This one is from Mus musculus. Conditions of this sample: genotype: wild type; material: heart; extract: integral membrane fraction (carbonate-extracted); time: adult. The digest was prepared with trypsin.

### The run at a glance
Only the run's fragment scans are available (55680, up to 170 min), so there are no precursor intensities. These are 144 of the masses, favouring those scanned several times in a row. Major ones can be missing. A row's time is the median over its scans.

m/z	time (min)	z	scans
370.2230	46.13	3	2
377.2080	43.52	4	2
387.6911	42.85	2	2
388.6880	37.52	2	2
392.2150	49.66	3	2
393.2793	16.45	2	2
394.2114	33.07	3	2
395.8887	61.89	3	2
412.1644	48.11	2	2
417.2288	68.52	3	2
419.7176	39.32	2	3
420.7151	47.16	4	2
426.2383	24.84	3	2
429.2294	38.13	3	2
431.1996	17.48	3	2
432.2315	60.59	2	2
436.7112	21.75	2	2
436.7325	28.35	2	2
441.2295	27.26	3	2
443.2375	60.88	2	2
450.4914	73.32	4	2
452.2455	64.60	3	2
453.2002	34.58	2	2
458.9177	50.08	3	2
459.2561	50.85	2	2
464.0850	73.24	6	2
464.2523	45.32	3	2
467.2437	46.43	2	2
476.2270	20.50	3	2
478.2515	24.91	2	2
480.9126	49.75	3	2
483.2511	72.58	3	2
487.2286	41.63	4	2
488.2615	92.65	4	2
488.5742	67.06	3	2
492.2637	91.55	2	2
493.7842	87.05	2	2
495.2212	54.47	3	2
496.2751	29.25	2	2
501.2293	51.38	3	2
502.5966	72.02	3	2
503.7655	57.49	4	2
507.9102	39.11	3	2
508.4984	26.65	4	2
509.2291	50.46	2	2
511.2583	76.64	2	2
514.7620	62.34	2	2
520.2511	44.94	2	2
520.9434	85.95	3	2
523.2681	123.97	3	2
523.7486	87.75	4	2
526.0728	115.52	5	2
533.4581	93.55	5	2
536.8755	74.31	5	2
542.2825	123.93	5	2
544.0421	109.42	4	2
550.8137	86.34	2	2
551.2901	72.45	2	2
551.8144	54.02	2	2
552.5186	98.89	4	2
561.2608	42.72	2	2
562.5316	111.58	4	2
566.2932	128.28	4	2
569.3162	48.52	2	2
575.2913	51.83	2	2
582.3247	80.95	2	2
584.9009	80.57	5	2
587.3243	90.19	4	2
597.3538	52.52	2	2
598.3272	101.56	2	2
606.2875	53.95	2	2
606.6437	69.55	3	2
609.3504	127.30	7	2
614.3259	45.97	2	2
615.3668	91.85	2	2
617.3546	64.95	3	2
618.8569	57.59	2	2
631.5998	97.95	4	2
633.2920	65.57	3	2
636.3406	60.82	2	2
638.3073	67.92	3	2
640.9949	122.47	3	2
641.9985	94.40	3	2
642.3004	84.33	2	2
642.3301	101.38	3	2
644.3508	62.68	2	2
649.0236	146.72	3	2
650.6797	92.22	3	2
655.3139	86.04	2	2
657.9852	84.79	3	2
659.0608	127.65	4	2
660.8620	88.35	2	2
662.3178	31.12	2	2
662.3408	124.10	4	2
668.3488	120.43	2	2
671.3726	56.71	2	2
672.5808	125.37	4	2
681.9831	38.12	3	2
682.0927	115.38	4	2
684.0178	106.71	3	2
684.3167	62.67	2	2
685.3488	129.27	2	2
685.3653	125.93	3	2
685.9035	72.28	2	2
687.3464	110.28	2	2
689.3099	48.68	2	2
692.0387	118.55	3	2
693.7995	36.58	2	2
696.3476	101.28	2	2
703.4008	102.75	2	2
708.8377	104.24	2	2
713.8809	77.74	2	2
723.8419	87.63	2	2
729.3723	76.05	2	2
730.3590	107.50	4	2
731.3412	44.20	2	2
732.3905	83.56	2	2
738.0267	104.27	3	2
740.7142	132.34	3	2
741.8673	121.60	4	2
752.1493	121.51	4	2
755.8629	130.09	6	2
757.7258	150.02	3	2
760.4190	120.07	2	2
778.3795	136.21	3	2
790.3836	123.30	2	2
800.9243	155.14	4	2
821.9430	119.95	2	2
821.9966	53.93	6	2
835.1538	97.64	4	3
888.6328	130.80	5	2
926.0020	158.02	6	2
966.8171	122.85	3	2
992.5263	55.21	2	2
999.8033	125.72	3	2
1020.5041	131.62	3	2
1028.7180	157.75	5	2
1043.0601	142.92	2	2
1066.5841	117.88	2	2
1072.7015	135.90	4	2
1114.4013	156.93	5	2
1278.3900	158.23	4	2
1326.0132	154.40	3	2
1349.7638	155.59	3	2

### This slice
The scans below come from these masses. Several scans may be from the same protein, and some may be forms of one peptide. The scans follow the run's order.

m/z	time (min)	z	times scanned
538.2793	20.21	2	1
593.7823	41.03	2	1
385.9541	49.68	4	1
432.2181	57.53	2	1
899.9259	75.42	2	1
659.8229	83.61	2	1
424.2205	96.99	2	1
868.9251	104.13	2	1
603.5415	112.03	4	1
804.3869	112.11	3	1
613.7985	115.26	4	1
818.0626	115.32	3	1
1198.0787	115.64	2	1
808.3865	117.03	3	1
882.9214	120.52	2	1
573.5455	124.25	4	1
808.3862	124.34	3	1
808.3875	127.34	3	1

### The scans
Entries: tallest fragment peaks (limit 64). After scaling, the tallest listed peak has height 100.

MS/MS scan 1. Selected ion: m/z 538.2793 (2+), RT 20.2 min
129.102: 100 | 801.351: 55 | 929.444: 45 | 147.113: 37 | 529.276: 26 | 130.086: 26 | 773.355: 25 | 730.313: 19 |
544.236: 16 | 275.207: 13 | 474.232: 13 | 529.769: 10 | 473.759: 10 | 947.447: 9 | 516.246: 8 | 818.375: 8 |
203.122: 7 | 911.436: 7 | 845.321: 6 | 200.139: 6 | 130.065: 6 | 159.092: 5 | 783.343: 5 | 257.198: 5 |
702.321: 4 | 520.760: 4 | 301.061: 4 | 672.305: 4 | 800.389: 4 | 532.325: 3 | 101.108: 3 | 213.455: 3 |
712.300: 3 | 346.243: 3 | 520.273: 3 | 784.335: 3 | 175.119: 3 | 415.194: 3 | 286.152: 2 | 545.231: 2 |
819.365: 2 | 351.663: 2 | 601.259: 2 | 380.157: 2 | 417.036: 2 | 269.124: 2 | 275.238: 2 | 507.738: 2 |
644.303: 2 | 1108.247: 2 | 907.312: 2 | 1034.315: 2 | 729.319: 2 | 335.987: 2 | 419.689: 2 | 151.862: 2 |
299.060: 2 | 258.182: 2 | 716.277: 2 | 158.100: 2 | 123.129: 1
Hits:
* EREEWAKK [99%]
Source protein: Cytochrome b-c1 complex subunit 7 (Uqcrb, Q9D855)
Fragment annotation: Imm-K = 101.108, y1-18 = 129.102, y1-17 = 130.086, y1 = 147.113, Imm-W = 159.092, internal-AK = 200.139, y2-18 = 257.198, y2-17 = 258.182, b2-17 = 269.124, y2 = 275.207, b2 = 286.152, y3 = 346.243, b3 = 415.194, y7^2 = 473.759, precursor-18^2 = 529.276, precursor-17^2 = 529.769, y4 = 532.325, b4 = 544.236, a5 = 702.321, b5-18 = 712.300, b5 = 730.313, a6 = 773.355, b6-18 = 783.343, b6 = 801.351, b7-18 = 911.436, b7 = 929.444

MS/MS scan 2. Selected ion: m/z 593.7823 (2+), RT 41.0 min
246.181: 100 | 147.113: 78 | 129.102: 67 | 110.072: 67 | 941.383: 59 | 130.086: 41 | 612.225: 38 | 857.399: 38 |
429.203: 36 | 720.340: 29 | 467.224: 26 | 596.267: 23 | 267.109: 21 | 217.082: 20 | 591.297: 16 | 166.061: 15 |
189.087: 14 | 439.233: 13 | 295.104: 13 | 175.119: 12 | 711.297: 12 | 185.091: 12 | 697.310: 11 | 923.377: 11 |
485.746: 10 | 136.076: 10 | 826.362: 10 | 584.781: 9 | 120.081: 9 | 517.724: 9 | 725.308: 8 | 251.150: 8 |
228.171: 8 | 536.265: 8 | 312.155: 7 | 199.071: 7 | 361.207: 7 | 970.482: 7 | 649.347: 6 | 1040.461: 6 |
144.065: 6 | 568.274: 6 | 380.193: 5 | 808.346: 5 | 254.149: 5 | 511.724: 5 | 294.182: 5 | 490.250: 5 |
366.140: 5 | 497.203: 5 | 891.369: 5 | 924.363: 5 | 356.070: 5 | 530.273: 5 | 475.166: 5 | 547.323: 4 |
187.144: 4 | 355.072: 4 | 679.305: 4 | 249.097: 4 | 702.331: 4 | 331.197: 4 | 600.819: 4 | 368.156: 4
Hits:
* DTLHETEDVK [99%]
Source protein: Cytochrome b-c1 complex subunit 7 (Uqcrb, Q9D855)
Fragment annotation: Imm-H = 110.072, y1-18 = 129.102, y1-17 = 130.086, y1 = 147.113, a2 = 189.087, b2-18 = 199.071, b2 = 217.082, y2-18 = 228.171, y2 = 246.181, internal-HE-18 = 249.097, internal-LH = 251.150, internal-HE = 267.109, b3-18 = 312.155, y3 = 361.207, internal-HET = 368.156, internal-LHE = 380.193, y7^2 = 429.203, a4 = 439.233, b4 = 467.224, internal-ETED = 475.166, y8^2 = 485.746, y4 = 490.250, b9-18^2 = 511.724, y9^2 = 536.265, a5 = 568.274, precursor-18^2 = 584.781, y5 = 591.297, b5 = 596.267, b6-18 = 679.305, b6 = 697.310, y6-18 = 702.331, y6 = 720.340, b7-18 = 808.346, b7 = 826.362, y7 = 857.399, b8-18 = 923.377, b8 = 941.383, y8 = 970.482, b9 = 1040.461

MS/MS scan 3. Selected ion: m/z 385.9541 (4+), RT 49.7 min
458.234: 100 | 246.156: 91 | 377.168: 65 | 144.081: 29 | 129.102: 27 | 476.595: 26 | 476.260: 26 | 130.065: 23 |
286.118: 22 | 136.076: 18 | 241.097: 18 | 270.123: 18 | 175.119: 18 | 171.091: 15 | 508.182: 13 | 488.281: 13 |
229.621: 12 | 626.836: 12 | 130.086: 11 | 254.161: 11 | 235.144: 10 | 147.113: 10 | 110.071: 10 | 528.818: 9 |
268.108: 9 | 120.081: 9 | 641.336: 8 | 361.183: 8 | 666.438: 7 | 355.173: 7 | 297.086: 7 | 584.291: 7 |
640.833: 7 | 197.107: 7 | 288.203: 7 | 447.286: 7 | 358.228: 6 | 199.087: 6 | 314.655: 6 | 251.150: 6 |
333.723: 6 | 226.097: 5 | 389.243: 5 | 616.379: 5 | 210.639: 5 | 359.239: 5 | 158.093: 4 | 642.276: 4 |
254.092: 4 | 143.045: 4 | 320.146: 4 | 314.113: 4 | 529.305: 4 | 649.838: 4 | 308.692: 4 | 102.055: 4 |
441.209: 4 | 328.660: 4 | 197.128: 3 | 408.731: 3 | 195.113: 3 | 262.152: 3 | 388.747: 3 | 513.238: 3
Hits:
* TLHETEDVKEAIR [90%]
Source protein: Cytochrome b-c1 complex subunit 7 (Uqcrb, Q9D855)
Fragment annotation: Imm-E = 102.055, Imm-H = 110.071, y1-17 = 158.093, y1 = 175.119, b2-18 = 197.128, y2 = 288.203, y5^2 = 308.692, y6^2 = 358.228, y3 = 359.239, y4 = 488.281, y5 = 616.379

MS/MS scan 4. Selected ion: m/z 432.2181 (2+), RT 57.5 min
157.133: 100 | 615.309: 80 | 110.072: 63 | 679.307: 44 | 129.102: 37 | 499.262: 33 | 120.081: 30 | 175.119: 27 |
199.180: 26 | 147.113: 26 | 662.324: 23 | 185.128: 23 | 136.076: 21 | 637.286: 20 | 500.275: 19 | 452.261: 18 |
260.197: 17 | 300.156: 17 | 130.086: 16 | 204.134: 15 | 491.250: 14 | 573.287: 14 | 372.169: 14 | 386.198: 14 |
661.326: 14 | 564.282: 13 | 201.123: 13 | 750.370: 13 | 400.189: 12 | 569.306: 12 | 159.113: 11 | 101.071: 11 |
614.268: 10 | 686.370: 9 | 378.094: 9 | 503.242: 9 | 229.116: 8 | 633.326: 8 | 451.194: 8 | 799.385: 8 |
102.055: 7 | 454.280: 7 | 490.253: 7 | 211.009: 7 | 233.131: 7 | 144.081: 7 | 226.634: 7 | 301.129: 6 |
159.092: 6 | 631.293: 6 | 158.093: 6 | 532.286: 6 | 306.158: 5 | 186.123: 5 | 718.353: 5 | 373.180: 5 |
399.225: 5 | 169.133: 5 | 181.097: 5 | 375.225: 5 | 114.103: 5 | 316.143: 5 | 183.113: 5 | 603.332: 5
Hits:
* ALDLT[+27.9949]M[+15.9949]R [90%]
Source protein: Cytochrome b-c1 complex subunit 7 (Uqcrb, Q9D855)
Fragment annotation: a2 = 157.133, y1-17 = 158.093, y1 = 175.119, b2 = 185.128, b3 = 300.156, y3 = 451.194, y4 = 564.282, y5-64 = 615.309, y5 = 679.307

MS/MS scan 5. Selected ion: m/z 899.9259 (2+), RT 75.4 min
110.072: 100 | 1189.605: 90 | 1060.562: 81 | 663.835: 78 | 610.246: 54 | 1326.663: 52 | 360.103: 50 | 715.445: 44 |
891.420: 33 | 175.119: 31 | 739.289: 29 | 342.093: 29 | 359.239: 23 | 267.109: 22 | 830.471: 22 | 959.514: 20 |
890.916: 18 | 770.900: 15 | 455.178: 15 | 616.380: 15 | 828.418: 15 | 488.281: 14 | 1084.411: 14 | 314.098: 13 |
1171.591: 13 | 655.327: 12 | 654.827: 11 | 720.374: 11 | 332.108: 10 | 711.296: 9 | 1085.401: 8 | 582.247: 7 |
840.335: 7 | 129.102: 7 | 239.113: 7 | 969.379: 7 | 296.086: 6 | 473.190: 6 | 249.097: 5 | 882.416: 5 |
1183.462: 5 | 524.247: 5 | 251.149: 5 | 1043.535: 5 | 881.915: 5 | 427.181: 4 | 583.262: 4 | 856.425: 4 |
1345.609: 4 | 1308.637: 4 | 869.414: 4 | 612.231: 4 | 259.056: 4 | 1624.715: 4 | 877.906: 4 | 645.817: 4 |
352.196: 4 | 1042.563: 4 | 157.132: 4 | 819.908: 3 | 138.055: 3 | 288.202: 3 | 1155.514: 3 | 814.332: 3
Relative to scan 3, this peptide measures about 258.05 Da heavier. Shared peaks include scan 3's y1, y2, y3, y4 and y5.
Hits:
* [+27.9949]-DDTLHETEDVKEAIR [90%]
Source protein: Cytochrome b-c1 complex subunit 7 (Uqcrb, Q9D855)
Fragment annotation: Imm-H = 110.072, y1 = 175.119, internal-HE-28 = 239.113, internal-HE-18 = 249.097, internal-LH = 251.149, b2 = 259.056, internal-HE = 267.109, y2 = 288.202, a3 = 332.108, b3-18 = 342.093, internal-TLH = 352.196, y3 = 359.239, b3 = 360.103, b4-18 = 455.178, b4 = 473.190, y4 = 488.281, a5 = 582.247, b5 = 610.246, y5 = 616.380, y11-18^2 = 654.827, y11-17^2 = 655.327, y11^2 = 663.835, a6 = 711.296, y6 = 715.445, y12^2 = 720.374, b6 = 739.289, y13^2 = 770.900, y14-17^2 = 819.908, y14^2 = 828.418, y7 = 830.471, b7 = 840.335, precursor-18^2 = 890.916, precursor-17^2 = 891.420, y8 = 959.514, b8 = 969.379, y9-17 = 1043.535, y9 = 1060.562, b9 = 1084.411, y10-18 = 1171.591, y10 = 1189.605, y11 = 1326.663

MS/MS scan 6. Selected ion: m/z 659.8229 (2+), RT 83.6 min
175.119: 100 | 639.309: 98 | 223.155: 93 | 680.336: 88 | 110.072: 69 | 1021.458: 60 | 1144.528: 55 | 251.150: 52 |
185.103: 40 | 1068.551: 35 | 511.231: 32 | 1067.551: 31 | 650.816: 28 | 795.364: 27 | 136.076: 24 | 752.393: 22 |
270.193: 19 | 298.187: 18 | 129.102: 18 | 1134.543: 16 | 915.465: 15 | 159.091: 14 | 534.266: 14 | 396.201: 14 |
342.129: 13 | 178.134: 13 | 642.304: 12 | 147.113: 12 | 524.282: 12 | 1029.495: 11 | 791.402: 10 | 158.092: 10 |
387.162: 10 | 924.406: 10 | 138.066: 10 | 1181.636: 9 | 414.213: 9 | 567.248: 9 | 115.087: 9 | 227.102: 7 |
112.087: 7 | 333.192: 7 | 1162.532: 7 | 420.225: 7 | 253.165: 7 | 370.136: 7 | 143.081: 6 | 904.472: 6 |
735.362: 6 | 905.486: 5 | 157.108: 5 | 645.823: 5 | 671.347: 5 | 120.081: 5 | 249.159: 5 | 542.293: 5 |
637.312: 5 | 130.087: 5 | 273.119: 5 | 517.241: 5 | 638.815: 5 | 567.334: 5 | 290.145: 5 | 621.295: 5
Hits:
* [+27.9949]-RLPEDLYNDR [85%]
* anything else [15%]
Source protein: Cytochrome b-c1 complex subunit 7 (Uqcrb, Q9D855)
Fragment annotation: Imm-R-17 = 112.087, Imm-Y = 136.076, a1 = 157.108, y1-17 = 158.092, y1 = 175.119, b1 = 185.103, internal-PE = 227.102, a2 = 270.193, y2-17 = 273.119, y2 = 290.145, b2 = 298.187, internal-PED = 342.129, y3-17 = 387.162, y8^2 = 511.231, b4 = 524.282, y4 = 567.248, b5-18 = 621.295, b5 = 639.309, precursor-18^2 = 650.816, y5 = 680.336, b6-17 = 735.362, b6 = 752.393, y6 = 795.364, b7 = 915.465, y7 = 924.406, y8 = 1021.458, b8 = 1029.495, y9 = 1134.543, b9 = 1144.528

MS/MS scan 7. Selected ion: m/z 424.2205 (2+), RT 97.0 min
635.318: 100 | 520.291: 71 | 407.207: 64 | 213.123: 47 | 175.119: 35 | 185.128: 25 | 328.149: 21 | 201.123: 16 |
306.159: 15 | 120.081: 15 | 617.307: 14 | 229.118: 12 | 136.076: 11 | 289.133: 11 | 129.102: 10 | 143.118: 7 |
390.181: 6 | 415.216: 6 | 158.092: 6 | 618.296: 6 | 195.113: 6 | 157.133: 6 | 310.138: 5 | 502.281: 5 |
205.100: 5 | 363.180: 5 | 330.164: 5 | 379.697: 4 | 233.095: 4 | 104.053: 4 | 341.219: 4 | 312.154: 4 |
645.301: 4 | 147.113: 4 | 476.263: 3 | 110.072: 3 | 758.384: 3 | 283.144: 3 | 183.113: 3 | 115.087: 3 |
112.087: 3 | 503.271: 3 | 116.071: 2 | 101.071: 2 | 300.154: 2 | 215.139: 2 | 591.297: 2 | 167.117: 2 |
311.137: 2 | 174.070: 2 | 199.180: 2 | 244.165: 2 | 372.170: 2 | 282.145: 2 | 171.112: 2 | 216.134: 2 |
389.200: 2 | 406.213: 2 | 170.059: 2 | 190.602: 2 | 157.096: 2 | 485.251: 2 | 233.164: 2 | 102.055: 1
Hits:
* [+27.9949]-ALDLTMR [80%]
* anything else [20%]
Source protein: Cytochrome b-c1 complex subunit 7 (Uqcrb, Q9D855), if the peptide is right
Fragment annotation: Imm-M = 104.053, Imm-R-17 = 112.087, y1-17 = 158.092, y1 = 175.119, a2 = 185.128, b2-18 = 195.113, internal-LD-28 = 201.123, internal-TM-28 = 205.100, b2 = 213.123, internal-LT = 215.139, internal-LD = 229.118, internal-TM = 233.095, y2-17 = 289.133, a3 = 300.154, y2 = 306.159, b3-18 = 310.138, internal-DLT-18 = 312.154, b3 = 328.149, internal-DLT = 330.164, y3-18 = 389.200, y3-17 = 390.181, y3 = 407.207, precursor-18^2 = 415.216, y4-18 = 502.281, y4 = 520.291, y5-18 = 617.307, y5-17 = 618.296, y5 = 635.318

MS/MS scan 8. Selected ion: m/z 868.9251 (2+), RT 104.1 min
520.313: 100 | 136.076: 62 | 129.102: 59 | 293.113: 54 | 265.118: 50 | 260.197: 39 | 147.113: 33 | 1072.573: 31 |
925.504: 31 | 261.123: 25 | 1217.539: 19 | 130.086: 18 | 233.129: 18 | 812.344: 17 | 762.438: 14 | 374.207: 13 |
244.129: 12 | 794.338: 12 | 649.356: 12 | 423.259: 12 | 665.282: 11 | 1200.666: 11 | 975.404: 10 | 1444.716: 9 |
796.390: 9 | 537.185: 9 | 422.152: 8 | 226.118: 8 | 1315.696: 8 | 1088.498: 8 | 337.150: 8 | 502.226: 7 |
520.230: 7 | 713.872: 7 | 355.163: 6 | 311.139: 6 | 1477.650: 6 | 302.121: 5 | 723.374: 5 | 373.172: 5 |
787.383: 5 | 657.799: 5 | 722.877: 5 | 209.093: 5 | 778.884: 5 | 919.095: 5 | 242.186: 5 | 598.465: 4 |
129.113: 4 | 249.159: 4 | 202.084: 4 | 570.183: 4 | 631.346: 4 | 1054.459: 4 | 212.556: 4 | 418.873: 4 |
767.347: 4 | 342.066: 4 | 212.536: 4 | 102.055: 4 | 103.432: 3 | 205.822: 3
Hits:
* YEEDKFYLEPYLK [99%]
Source protein: Cytochrome b-c1 complex subunit 7 (Uqcrb, Q9D855)
Fragment annotation: Imm-E = 102.055, y1-18 = 129.102, y1-17 = 130.086, Imm-Y = 136.076, y1 = 147.113, internal-PY-28 = 233.129, y2-18 = 242.186, internal-DK = 244.129, y2 = 260.197, internal-PY = 261.123, a2 = 265.118, b2 = 293.113, internal-FY = 311.139, internal-EDK-18 = 355.163, internal-EDK = 373.172, internal-PYL = 374.207, b3 = 422.152, y3 = 423.259, y4 = 520.313, b4 = 537.185, y5-18 = 631.346, y5 = 649.356, b10^2 = 657.799, b5 = 665.282, y11-18^2 = 713.872, y11^2 = 722.877, y11^2+i = 723.374, y6 = 762.438, y12-17^2 = 778.884, y12^2 = 787.383, b6-18 = 794.338, b6 = 812.344, y7 = 925.504, b7 = 975.404, y8 = 1072.573, b8 = 1088.498, y9 = 1200.666, b9 = 1217.539, y10 = 1315.696, y11 = 1444.716, b11 = 1477.650

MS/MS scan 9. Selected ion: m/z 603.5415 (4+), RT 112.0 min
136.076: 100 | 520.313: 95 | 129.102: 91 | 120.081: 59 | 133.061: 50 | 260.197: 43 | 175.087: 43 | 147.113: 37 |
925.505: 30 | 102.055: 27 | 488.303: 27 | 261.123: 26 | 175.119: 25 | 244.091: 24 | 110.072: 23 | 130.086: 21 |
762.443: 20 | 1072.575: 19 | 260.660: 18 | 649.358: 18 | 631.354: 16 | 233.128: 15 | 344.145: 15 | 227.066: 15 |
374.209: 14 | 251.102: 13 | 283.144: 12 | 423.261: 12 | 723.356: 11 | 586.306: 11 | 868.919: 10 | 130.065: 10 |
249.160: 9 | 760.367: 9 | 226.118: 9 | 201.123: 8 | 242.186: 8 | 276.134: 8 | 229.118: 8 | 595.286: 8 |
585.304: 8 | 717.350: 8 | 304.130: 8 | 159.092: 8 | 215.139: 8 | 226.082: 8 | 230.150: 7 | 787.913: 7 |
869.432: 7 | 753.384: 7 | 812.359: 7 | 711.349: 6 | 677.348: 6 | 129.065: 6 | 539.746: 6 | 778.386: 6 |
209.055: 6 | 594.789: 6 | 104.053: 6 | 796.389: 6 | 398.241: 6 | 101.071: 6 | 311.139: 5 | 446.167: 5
Compared with scan 8, this peptide measures about 674.30 Da heavier. The peaks in common include that scan's y1, y2, y3, y4, y5, y6, y7 and y8.
Hits:
* DQW[+15.9949]TKYEEDKFYLEPYLK [90%]
Source protein: Cytochrome b-c1 complex subunit 7 (Uqcrb, Q9D855)
Fragment annotation: Imm-Q = 101.071, Imm-E = 102.055, Imm-F = 120.081, y1-18 = 129.102, y1-17 = 130.086, Imm-Y = 136.076, y1 = 147.113, Imm-W = 159.092, b2-18 = 226.082, b2-17 = 227.066, internal-TK = 230.150, internal-PY-28 = 233.128, y2-18 = 242.186, b2 = 244.091, y2 = 260.197, y4^2 = 260.660, internal-PY = 261.123, internal-W[+15.9949]T-28 = 276.134, internal-FY-28 = 283.144, internal-W[+15.9949]T = 304.130, internal-FY = 311.139, internal-PYL = 374.209, y3 = 423.261, b3 = 446.167, y4 = 520.313, internal-W[+15.9949]TKY = 595.286, y5 = 649.358, y16^3 = 723.356, y6 = 762.443, y12-18^2 = 778.386, y13^2 = 868.919, y7 = 925.505, y8 = 1072.575

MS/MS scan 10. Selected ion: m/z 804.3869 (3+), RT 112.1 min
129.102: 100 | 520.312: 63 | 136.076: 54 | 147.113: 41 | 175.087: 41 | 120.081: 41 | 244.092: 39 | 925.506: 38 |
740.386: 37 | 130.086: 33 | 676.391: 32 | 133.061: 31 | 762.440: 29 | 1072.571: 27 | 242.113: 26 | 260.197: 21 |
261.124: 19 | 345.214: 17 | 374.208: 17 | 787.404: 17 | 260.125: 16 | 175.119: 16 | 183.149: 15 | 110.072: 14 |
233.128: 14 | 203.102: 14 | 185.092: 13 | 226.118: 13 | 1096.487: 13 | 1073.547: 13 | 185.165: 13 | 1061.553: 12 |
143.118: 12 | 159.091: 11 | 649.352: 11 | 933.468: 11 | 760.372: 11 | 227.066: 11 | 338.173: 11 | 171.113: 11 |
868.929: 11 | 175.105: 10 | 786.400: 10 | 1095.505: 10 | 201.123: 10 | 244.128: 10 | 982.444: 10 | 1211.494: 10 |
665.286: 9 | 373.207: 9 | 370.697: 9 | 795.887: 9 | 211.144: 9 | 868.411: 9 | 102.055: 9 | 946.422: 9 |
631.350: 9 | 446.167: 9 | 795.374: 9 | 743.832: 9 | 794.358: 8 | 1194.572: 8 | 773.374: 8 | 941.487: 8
Same neutral mass as scan 9, at another charge and at about the same time. Recurring here: scan 9's y1, y2, y4, y5, y6, y7, y8 and y13^2.
Hits:
* DQW[+15.9949]TKYEEDKFYLEPYLK [90%]
Source protein: Cytochrome b-c1 complex subunit 7 (Uqcrb, Q9D855)
Fragment annotation: Imm-E = 102.055, Imm-F = 120.081, y1-18 = 129.102, y1-17 = 130.086, Imm-Y = 136.076, y1 = 147.113, Imm-W = 159.091, b2-17 = 227.066, internal-PY-28 = 233.128, b2 = 244.092, internal-DK = 244.128, y2 = 260.197, internal-PY = 261.124, y6-17^2 = 373.207, internal-PYL = 374.208, b3 = 446.167, y4 = 520.312, y5-18 = 631.350, y5 = 649.352, b11^2 = 743.832, y6 = 762.440, y12^2 = 787.404, y13^2 = 868.929, y7 = 925.506, b14^2 = 946.422, y8 = 1072.571, b9 = 1211.494

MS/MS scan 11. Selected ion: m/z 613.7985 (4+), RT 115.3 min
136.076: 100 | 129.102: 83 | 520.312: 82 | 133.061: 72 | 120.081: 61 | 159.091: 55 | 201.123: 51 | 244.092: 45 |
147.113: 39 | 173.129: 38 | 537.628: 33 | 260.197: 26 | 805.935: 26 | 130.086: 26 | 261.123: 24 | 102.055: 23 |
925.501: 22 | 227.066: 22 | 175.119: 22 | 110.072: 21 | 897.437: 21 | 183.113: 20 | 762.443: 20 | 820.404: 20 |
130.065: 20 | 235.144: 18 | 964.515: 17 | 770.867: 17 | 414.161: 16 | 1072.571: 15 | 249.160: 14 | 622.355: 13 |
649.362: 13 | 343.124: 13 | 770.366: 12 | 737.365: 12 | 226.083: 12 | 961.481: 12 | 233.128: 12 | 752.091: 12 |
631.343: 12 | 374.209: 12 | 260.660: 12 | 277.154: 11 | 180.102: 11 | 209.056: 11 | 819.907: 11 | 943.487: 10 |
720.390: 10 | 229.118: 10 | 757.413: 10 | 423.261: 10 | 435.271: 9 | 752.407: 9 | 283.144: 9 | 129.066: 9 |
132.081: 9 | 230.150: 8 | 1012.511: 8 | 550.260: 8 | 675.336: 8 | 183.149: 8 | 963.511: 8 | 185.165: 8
Against scan 10, the neutral mass is about 41.03 Da heavier. The peaks in common include that scan's b2, y1, y2, y4, y5, y6, y7 and y8.
Hits:
* DQWTKYEEDK[+57.0215]FYLEPYLK [55%]
* DQWTK[+57.0215]YEEDKFYLEPYLK [5%]
* DQWTKYEED[+57.0215]KFYLEPYLK [5%]
* anything else [35%]
The fragments leave the site open.
Source protein: Cytochrome b-c1 complex subunit 7 (Uqcrb, Q9D855), if the peptide is right
Fragment annotation, taking the likeliest candidate: Imm-E = 102.055, Imm-F = 120.081, y1-18 = 129.102, y1-17 = 130.086, Imm-Y = 136.076, y1 = 147.113, Imm-W = 159.091, b2-18 = 226.083, b2-17 = 227.066, internal-TK = 230.150, internal-PY-28 = 233.128, b2 = 244.092, internal-YL-28 = 249.160, y2 = 260.197, y4^2 = 260.660, internal-PY = 261.123, internal-YL = 277.154, internal-PYL = 374.209, y3 = 423.261, y4 = 520.312, y5-18 = 631.343, y5 = 649.362, y6 = 762.443, y13^2 = 897.437, y7 = 925.501, y14^2 = 961.481, y8 = 1072.571

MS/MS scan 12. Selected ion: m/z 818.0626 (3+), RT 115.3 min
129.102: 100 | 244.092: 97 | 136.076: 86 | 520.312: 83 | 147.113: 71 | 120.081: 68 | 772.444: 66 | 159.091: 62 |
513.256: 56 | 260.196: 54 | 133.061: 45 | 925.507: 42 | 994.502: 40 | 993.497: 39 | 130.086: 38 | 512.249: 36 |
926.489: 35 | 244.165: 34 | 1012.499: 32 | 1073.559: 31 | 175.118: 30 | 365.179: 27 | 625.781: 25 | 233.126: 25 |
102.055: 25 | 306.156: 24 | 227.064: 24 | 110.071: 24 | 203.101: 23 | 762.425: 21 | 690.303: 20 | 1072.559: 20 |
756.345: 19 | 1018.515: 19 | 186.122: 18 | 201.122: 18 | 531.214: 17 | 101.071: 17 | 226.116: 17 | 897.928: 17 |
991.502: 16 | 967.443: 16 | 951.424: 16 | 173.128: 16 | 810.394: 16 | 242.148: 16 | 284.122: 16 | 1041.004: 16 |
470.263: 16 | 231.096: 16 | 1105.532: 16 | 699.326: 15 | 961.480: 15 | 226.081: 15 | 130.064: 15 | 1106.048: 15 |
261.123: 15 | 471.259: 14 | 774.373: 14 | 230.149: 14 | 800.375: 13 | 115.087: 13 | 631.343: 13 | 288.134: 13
Relative to scan 10, this peptide measures about 41.03 Da heavier. Shared peaks include scan 10's b2, y1, y2, y4, y6, y7 and y8.
Hits:
* DQWTKYEEDK[+57.0215]FYLEPYLK [55%]
* DQWTK[+57.0215]YEEDKFYLEPYLK [10%]
* DQWTKYEED[+57.0215]KFYLEPYLK [5%]
* DQWTKYEE[+57.0215]DKFYLEPYLK [5%]
* anything else [25%]
The fragments leave the site open.
Source protein: Cytochrome b-c1 complex subunit 7 (Uqcrb, Q9D855), if the peptide is right
Fragment annotation, taking the likeliest candidate: Imm-Q = 101.071, Imm-E = 102.055, Imm-F = 120.081, y1-18 = 129.102, y1-17 = 130.086, Imm-Y = 136.076, y1 = 147.113, Imm-W = 159.091, b2-18 = 226.081, b2-17 = 227.064, b2 = 244.092, y2 = 260.196, y4 = 520.312, b4 = 531.214, y5-18 = 631.343, y6 = 762.425, y7 = 925.507, b7 = 951.424, y14^2 = 961.480, y8 = 1072.559

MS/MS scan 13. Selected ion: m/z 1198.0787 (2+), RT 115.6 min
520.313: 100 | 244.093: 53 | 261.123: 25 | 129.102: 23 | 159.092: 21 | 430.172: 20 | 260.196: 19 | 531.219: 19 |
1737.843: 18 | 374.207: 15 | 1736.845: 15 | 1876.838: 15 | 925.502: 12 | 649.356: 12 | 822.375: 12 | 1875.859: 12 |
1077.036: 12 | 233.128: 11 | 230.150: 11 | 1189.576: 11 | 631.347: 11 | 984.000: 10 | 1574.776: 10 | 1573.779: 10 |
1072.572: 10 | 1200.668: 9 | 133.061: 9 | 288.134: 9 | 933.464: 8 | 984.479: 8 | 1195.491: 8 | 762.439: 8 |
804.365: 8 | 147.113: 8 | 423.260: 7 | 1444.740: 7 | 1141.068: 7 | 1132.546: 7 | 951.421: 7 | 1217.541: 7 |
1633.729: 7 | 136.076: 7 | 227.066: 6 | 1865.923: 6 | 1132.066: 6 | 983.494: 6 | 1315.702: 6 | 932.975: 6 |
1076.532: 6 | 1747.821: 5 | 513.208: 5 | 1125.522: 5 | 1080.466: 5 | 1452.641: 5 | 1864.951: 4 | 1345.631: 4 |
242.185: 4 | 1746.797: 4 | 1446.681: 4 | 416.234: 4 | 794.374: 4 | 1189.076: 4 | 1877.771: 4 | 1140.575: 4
Compared with scan 9, this peptide measures about 15.99 Da lighter. Recurring here: scan 9's y1, y2, y3, y4, y5, y6, y7 and y8. Shifted by that mass: scan 9's b3 to 430.172.
Hits:
* DQWTKYEEDKFYLEPYLK [99%]
Source protein: Cytochrome b-c1 complex subunit 7 (Uqcrb, Q9D855)
Fragment annotation: y1-18 = 129.102, Imm-Y = 136.076, y1 = 147.113, Imm-W = 159.092, b2-17 = 227.066, internal-TK = 230.150, internal-PY-28 = 233.128, y2-18 = 242.185, b2 = 244.093, y2 = 260.196, internal-PY = 261.123, internal-WT = 288.134, internal-PYL = 374.207, y3 = 423.260, b3 = 430.172, b4-18 = 513.208, y4 = 520.313, b4 = 531.219, y5-18 = 631.347, y5 = 649.356, y6 = 762.439, b6-18 = 804.365, b6 = 822.375, y7 = 925.502, y14^2 = 932.975, b7 = 951.421, y15^2 = 983.494, y15^2+i = 984.000, y8 = 1072.572, y16^2 = 1076.532, y16^2+i = 1077.036, b8 = 1080.466, y17^2 = 1140.575, y17^2+i = 1141.068, precursor-18^2 = 1189.076, precursor-17^2 = 1189.576, b9 = 1195.491, y9 = 1200.668, y10 = 1315.702, y11 = 1444.740, b11-18 = 1452.641, y12 = 1573.779, y12+i = 1574.776, b12 = 1633.729, y13 = 1736.845, y13+i = 1737.843, b13 = 1746.797, y14 = 1864.951, b14 = 1875.859

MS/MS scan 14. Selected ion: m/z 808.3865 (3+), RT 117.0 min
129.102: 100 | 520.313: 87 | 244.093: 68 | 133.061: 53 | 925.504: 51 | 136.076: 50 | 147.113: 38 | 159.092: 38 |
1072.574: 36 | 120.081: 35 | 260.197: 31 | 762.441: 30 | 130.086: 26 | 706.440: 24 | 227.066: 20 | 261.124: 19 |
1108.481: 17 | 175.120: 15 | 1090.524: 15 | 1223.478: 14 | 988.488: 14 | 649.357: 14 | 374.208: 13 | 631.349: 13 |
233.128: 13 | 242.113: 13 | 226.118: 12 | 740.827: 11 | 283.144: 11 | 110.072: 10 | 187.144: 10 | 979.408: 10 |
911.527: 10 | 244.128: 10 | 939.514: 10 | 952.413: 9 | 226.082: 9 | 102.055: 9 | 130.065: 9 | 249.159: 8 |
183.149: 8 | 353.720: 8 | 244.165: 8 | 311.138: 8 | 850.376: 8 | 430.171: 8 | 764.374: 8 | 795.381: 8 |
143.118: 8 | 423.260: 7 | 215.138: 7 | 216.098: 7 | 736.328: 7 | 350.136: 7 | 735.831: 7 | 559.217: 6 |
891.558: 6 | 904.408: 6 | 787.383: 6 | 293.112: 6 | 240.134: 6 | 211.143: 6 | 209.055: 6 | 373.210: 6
Against scan 13, this peptide measures about 27.99 Da heavier. The peaks in common include that scan's y1, y2, y3, y4, y5, y6, y7 and y8. Shifted by that mass, divided by the ion's charge: that scan's b4 to 559.217, b6 to 850.376, b7 to 979.408, b9 to 1223.478, y16^2 to 1090.524.
Hits:
* DQWT[+27.9949]KYEEDKFYLEPYLK [90%]
Source protein: Cytochrome b-c1 complex subunit 7 (Uqcrb, Q9D855)
Fragment annotation: Imm-E = 102.055, Imm-F = 120.081, y1-18 = 129.102, y1-17 = 130.086, Imm-Y = 136.076, y1 = 147.113, Imm-W = 159.092, a2 = 216.098, b2-18 = 226.082, b2-17 = 227.066, internal-PY-28 = 233.128, b2 = 244.093, internal-DK = 244.128, y2 = 260.197, internal-PY = 261.124, internal-FY-28 = 283.144, internal-YE = 293.112, internal-FY = 311.138, y6-17^2 = 373.210, internal-PYL = 374.208, y3 = 423.260, b3 = 430.171, y4 = 520.313, b4 = 559.217, y5-18 = 631.349, y5 = 649.357, b11-18^2 = 740.827, y6 = 762.441, y12^2 = 787.383, b6 = 850.376, y7 = 925.504, b14^2 = 952.413, b7 = 979.408, y15-18^2 = 988.488, y8 = 1072.574, y16^2 = 1090.524, b9 = 1223.478

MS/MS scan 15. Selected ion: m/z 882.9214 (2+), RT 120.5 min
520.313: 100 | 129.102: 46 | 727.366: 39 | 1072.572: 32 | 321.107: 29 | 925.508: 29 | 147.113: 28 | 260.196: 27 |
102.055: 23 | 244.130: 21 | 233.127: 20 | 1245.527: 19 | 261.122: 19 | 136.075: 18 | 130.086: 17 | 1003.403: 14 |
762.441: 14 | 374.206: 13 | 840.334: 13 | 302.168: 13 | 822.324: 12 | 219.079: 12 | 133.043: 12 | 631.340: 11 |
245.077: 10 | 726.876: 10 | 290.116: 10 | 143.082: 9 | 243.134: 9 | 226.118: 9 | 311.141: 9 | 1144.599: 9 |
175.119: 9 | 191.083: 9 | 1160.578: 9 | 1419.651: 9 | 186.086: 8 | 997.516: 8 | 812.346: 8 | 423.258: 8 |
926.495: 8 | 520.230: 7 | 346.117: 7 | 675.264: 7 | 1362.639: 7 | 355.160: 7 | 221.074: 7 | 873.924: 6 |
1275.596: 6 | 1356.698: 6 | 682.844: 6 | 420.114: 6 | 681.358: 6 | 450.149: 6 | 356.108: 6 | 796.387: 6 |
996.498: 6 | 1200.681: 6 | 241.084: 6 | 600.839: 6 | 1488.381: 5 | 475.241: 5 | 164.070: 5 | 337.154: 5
Relative to scan 8, this peptide measures about 27.99 Da heavier. Shared peaks include that scan's y1, y2, y3, y4, y6, y7, y8 and y9. Shifted by that mass: that scan's b2 to 321.107, b3 to 450.149, b6 to 840.334, b7 to 1003.403, b9 to 1245.527.
Hits:
* [+27.9949]-YEEDKFYLEPYLK [90%]
Source protein: Cytochrome b-c1 complex subunit 7 (Uqcrb, Q9D855)
Fragment annotation: Imm-E = 102.055, y1-18 = 129.102, y1-17 = 130.086, Imm-Y = 136.075, y1 = 147.113, a1 = 164.070, internal-PY-28 = 233.127, internal-LE = 243.134, internal-DK = 244.130, internal-ED = 245.077, y2 = 260.196, internal-PY = 261.122, internal-FY = 311.141, b2 = 321.107, internal-PYL = 374.206, y3 = 423.258, b3 = 450.149, y4 = 520.313, y9^2 = 600.839, y5-18 = 631.340, b5-18 = 675.264, y6 = 762.441, a6 = 812.346, b6-18 = 822.324, b6 = 840.334, precursor-18^2 = 873.924, y7 = 925.508, b7 = 1003.403, y8 = 1072.572, y9 = 1200.681, b9 = 1245.527

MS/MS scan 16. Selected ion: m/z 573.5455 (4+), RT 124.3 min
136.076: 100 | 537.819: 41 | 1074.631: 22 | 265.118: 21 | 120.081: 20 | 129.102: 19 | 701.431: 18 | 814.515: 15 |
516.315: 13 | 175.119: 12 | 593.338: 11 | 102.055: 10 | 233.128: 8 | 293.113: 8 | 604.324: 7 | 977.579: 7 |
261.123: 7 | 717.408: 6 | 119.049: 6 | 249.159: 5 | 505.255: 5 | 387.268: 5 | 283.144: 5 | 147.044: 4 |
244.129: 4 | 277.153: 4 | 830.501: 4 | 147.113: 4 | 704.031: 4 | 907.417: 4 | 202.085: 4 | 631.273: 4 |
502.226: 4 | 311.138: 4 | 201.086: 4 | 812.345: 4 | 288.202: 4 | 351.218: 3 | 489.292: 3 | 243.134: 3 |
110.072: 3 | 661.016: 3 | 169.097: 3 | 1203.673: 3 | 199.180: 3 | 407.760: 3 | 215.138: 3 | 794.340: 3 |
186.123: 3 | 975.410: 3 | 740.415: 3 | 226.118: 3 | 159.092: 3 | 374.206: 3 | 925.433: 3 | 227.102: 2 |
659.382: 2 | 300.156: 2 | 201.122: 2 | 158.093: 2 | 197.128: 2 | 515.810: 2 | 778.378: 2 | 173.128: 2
Against scan 8, this peptide measures about 554.32 Da heavier. Recurring here: scan 8's b2, b6 and b7. Shifted by that mass: that scan's y1 to 701.431 (y5 here), y2 to 814.515 (y6 here), y3 to 977.579 (y7 here), y4 to 1074.631 (y8 here), y5 to 1203.673 (y9 here).
Hits:
* YEEDKFYLEPYLK[+57.0215]EVIR [90%]
Source protein: Cytochrome b-c1 complex subunit 7 (Uqcrb, Q9D855)
Fragment annotation: Imm-E = 102.055, Imm-F = 120.081, Imm-Y = 136.076, y1-17 = 158.093, y1 = 175.119, internal-LE-28 = 215.138, internal-EP = 227.102, internal-PY-28 = 233.128, internal-LE = 243.134, internal-DK = 244.129, internal-YL-28 = 249.159, internal-PY = 261.123, a2 = 265.118, internal-YL = 277.153, internal-FY-28 = 283.144, y2 = 288.202, b2 = 293.113, internal-FY = 311.138, y5^2 = 351.218, internal-PYL = 374.206, y3 = 387.268, y6^2 = 407.760, y7^2 = 489.292, y4 = 516.315, y8^2 = 537.819, y9-18^2 = 593.338, y5 = 701.431, y11^2 = 740.415, b6-18 = 794.340, b6 = 812.345, y6 = 814.515, b7 = 975.410, y7 = 977.579, y8 = 1074.631, y9 = 1203.673

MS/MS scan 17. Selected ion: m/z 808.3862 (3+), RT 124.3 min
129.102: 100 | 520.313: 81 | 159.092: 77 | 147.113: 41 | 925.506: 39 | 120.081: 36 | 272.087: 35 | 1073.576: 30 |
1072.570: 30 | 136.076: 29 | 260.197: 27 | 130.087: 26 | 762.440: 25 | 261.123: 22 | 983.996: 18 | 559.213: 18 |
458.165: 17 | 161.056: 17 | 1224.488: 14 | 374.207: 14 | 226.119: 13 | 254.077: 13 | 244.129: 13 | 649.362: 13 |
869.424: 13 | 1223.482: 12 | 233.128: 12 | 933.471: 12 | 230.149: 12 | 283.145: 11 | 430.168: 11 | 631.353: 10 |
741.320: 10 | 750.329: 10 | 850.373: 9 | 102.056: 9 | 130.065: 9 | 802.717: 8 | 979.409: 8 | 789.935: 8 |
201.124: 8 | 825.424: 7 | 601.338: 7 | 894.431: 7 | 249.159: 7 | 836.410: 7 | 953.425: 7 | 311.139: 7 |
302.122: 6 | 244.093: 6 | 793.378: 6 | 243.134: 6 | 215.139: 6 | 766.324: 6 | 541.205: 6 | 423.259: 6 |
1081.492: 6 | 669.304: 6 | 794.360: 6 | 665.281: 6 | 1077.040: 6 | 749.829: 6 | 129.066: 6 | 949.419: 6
Same precursor as scan 14, but 7 min later. A modification may sit on another residue here, which would move the fragments between the two sites. Shared peaks include that scan's y1, y2, y3, y4, y5, y6, y7 and y8.
Hits:
* [+27.9949]-DQWTKYEEDKFYLEPYLK [90%]
Source protein: Cytochrome b-c1 complex subunit 7 (Uqcrb, Q9D855)
Fragment annotation: Imm-E = 102.056, Imm-F = 120.081, y1-18 = 129.102, y1-17 = 130.087, Imm-Y = 136.076, y1 = 147.113, Imm-W = 159.092, internal-LE-28 = 215.139, internal-TK = 230.149, internal-PY-28 = 233.128, internal-LE = 243.134, a2 = 244.093, internal-DK = 244.129, b2-18 = 254.077, y2 = 260.197, internal-PY = 261.123, b2 = 272.087, internal-FY-28 = 283.145, internal-FY = 311.139, internal-PYL = 374.207, y3 = 423.259, a3 = 430.168, b3 = 458.165, y4 = 520.313, b4-18 = 541.205, b4 = 559.213, y5 = 649.362, b5-18 = 669.304, b11-17^2 = 741.320, b11^2 = 749.829, b11^2+i = 750.329, y6 = 762.440, precursor-17^3 = 802.717, b6 = 850.373, y7 = 925.506, b7 = 979.409, y8 = 1072.570, y8+i = 1073.576, b9 = 1223.482, b9+i = 1224.488

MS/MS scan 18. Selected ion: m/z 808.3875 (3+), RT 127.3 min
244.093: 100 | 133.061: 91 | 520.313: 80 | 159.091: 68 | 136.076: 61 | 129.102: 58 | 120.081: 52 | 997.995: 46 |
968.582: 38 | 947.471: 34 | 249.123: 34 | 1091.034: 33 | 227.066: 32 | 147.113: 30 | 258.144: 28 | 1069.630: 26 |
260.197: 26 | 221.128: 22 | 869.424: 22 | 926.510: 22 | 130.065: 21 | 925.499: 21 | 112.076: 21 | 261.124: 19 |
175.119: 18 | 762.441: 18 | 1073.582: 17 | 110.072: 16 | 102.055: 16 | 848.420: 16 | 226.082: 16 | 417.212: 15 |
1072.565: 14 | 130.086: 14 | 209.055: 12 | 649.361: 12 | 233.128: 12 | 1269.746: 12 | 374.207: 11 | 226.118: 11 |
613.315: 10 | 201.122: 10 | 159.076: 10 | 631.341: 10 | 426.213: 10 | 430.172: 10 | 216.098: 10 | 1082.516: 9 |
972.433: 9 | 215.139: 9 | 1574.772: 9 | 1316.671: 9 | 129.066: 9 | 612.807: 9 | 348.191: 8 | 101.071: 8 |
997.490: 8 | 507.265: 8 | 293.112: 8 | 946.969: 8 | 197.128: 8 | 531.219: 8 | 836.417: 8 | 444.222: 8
Same precursor as scan 14, but 10 min later. A modification may sit on another residue here, which would move the fragments between the two sites. Shared peaks include scan 14's b3, y1, y2, y4, y5, y6, y7 and y8.
Hits:
* DQWTK[+27.9949]YEEDKFYLEPYLK [60%]
* DQWTKYEEDK[+27.9949]FYLEPYLK [30%]
The fragments leave the site open.
Source protein: Cytochrome b-c1 complex subunit 7 (Uqcrb, Q9D855)
Fragment annotation, taking the likeliest candidate: Imm-Q = 101.071, Imm-E = 102.055, Imm-F = 120.081, y1-18 = 129.102, y1-17 = 130.086, Imm-Y = 136.076, y1 = 147.113, Imm-W = 159.091, a2 = 216.098, b2-18 = 226.082, b2-17 = 227.066, internal-PY-28 = 233.128, b2 = 244.093, internal-TK[+27.9949] = 258.144, y2 = 260.197, internal-PY = 261.124, internal-YE = 293.112, internal-PYL = 374.207, internal-WTK[+27.9949]-18 = 426.213, b3 = 430.172, internal-WTK[+27.9949] = 444.222, y4 = 520.313, b4 = 531.219, y5-18 = 631.341, y5 = 649.361, y6 = 762.441, y7 = 925.499, y7+i = 926.510, y14^2 = 946.969, y15^2 = 997.490, y8 = 1072.565

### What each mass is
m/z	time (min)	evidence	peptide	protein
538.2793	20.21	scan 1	EREEWAKK	Uqcrb
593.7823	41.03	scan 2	DTLHETEDVK	Uqcrb
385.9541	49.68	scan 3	TLHETEDVKEAIR	Uqcrb
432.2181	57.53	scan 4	ALDLT[+27.9949]M[+15.9949]R	Uqcrb
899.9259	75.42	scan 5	[+27.9949]-DDTLHETEDVKEAIR	Uqcrb
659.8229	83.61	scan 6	[+27.9949]-RLPEDLYNDR	Uqcrb
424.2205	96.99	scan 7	[+27.9949]-ALDLTMR (uncertain)	Uqcrb, if the peptide is right
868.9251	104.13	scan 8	YEEDKFYLEPYLK	Uqcrb
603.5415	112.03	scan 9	DQW[+15.9949]TKYEEDKFYLEPYLK	Uqcrb
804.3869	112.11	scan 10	DQW[+15.9949]TKYEEDKFYLEPYLK	Uqcrb
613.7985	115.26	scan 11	DQWTKYEEDK[+57.0215]FYLEPYLK (uncertain)	Uqcrb, if the peptide is right
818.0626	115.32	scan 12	DQWTKYEEDK[+57.0215]FYLEPYLK (uncertain)	Uqcrb, if the peptide is right
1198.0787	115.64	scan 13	DQWTKYEEDKFYLEPYLK	Uqcrb
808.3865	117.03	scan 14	DQWT[+27.9949]KYEEDKFYLEPYLK	Uqcrb
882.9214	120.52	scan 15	[+27.9949]-YEEDKFYLEPYLK	Uqcrb
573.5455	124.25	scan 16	YEEDKFYLEPYLK[+57.0215]EVIR	Uqcrb
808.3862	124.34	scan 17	[+27.9949]-DQWTKYEEDKFYLEPYLK	Uqcrb
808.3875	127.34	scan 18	DQWTK[+27.9949]YEEDKFYLEPYLK (site uncertain)	Uqcrb

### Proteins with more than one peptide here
- Scans 1, 2, 3, 4, 5, 6, 8, 9, 10, 13, 14, 15, 16, 17 and 18: 9 peptides of Cytochrome b-c1 complex subunit 7 (Uqcrb, Q9D855). These scans cover residues 35-59, 66-72, 79-100 and 104-111 of its 111 residues. Scans 7, 11 and 12 may belong here too.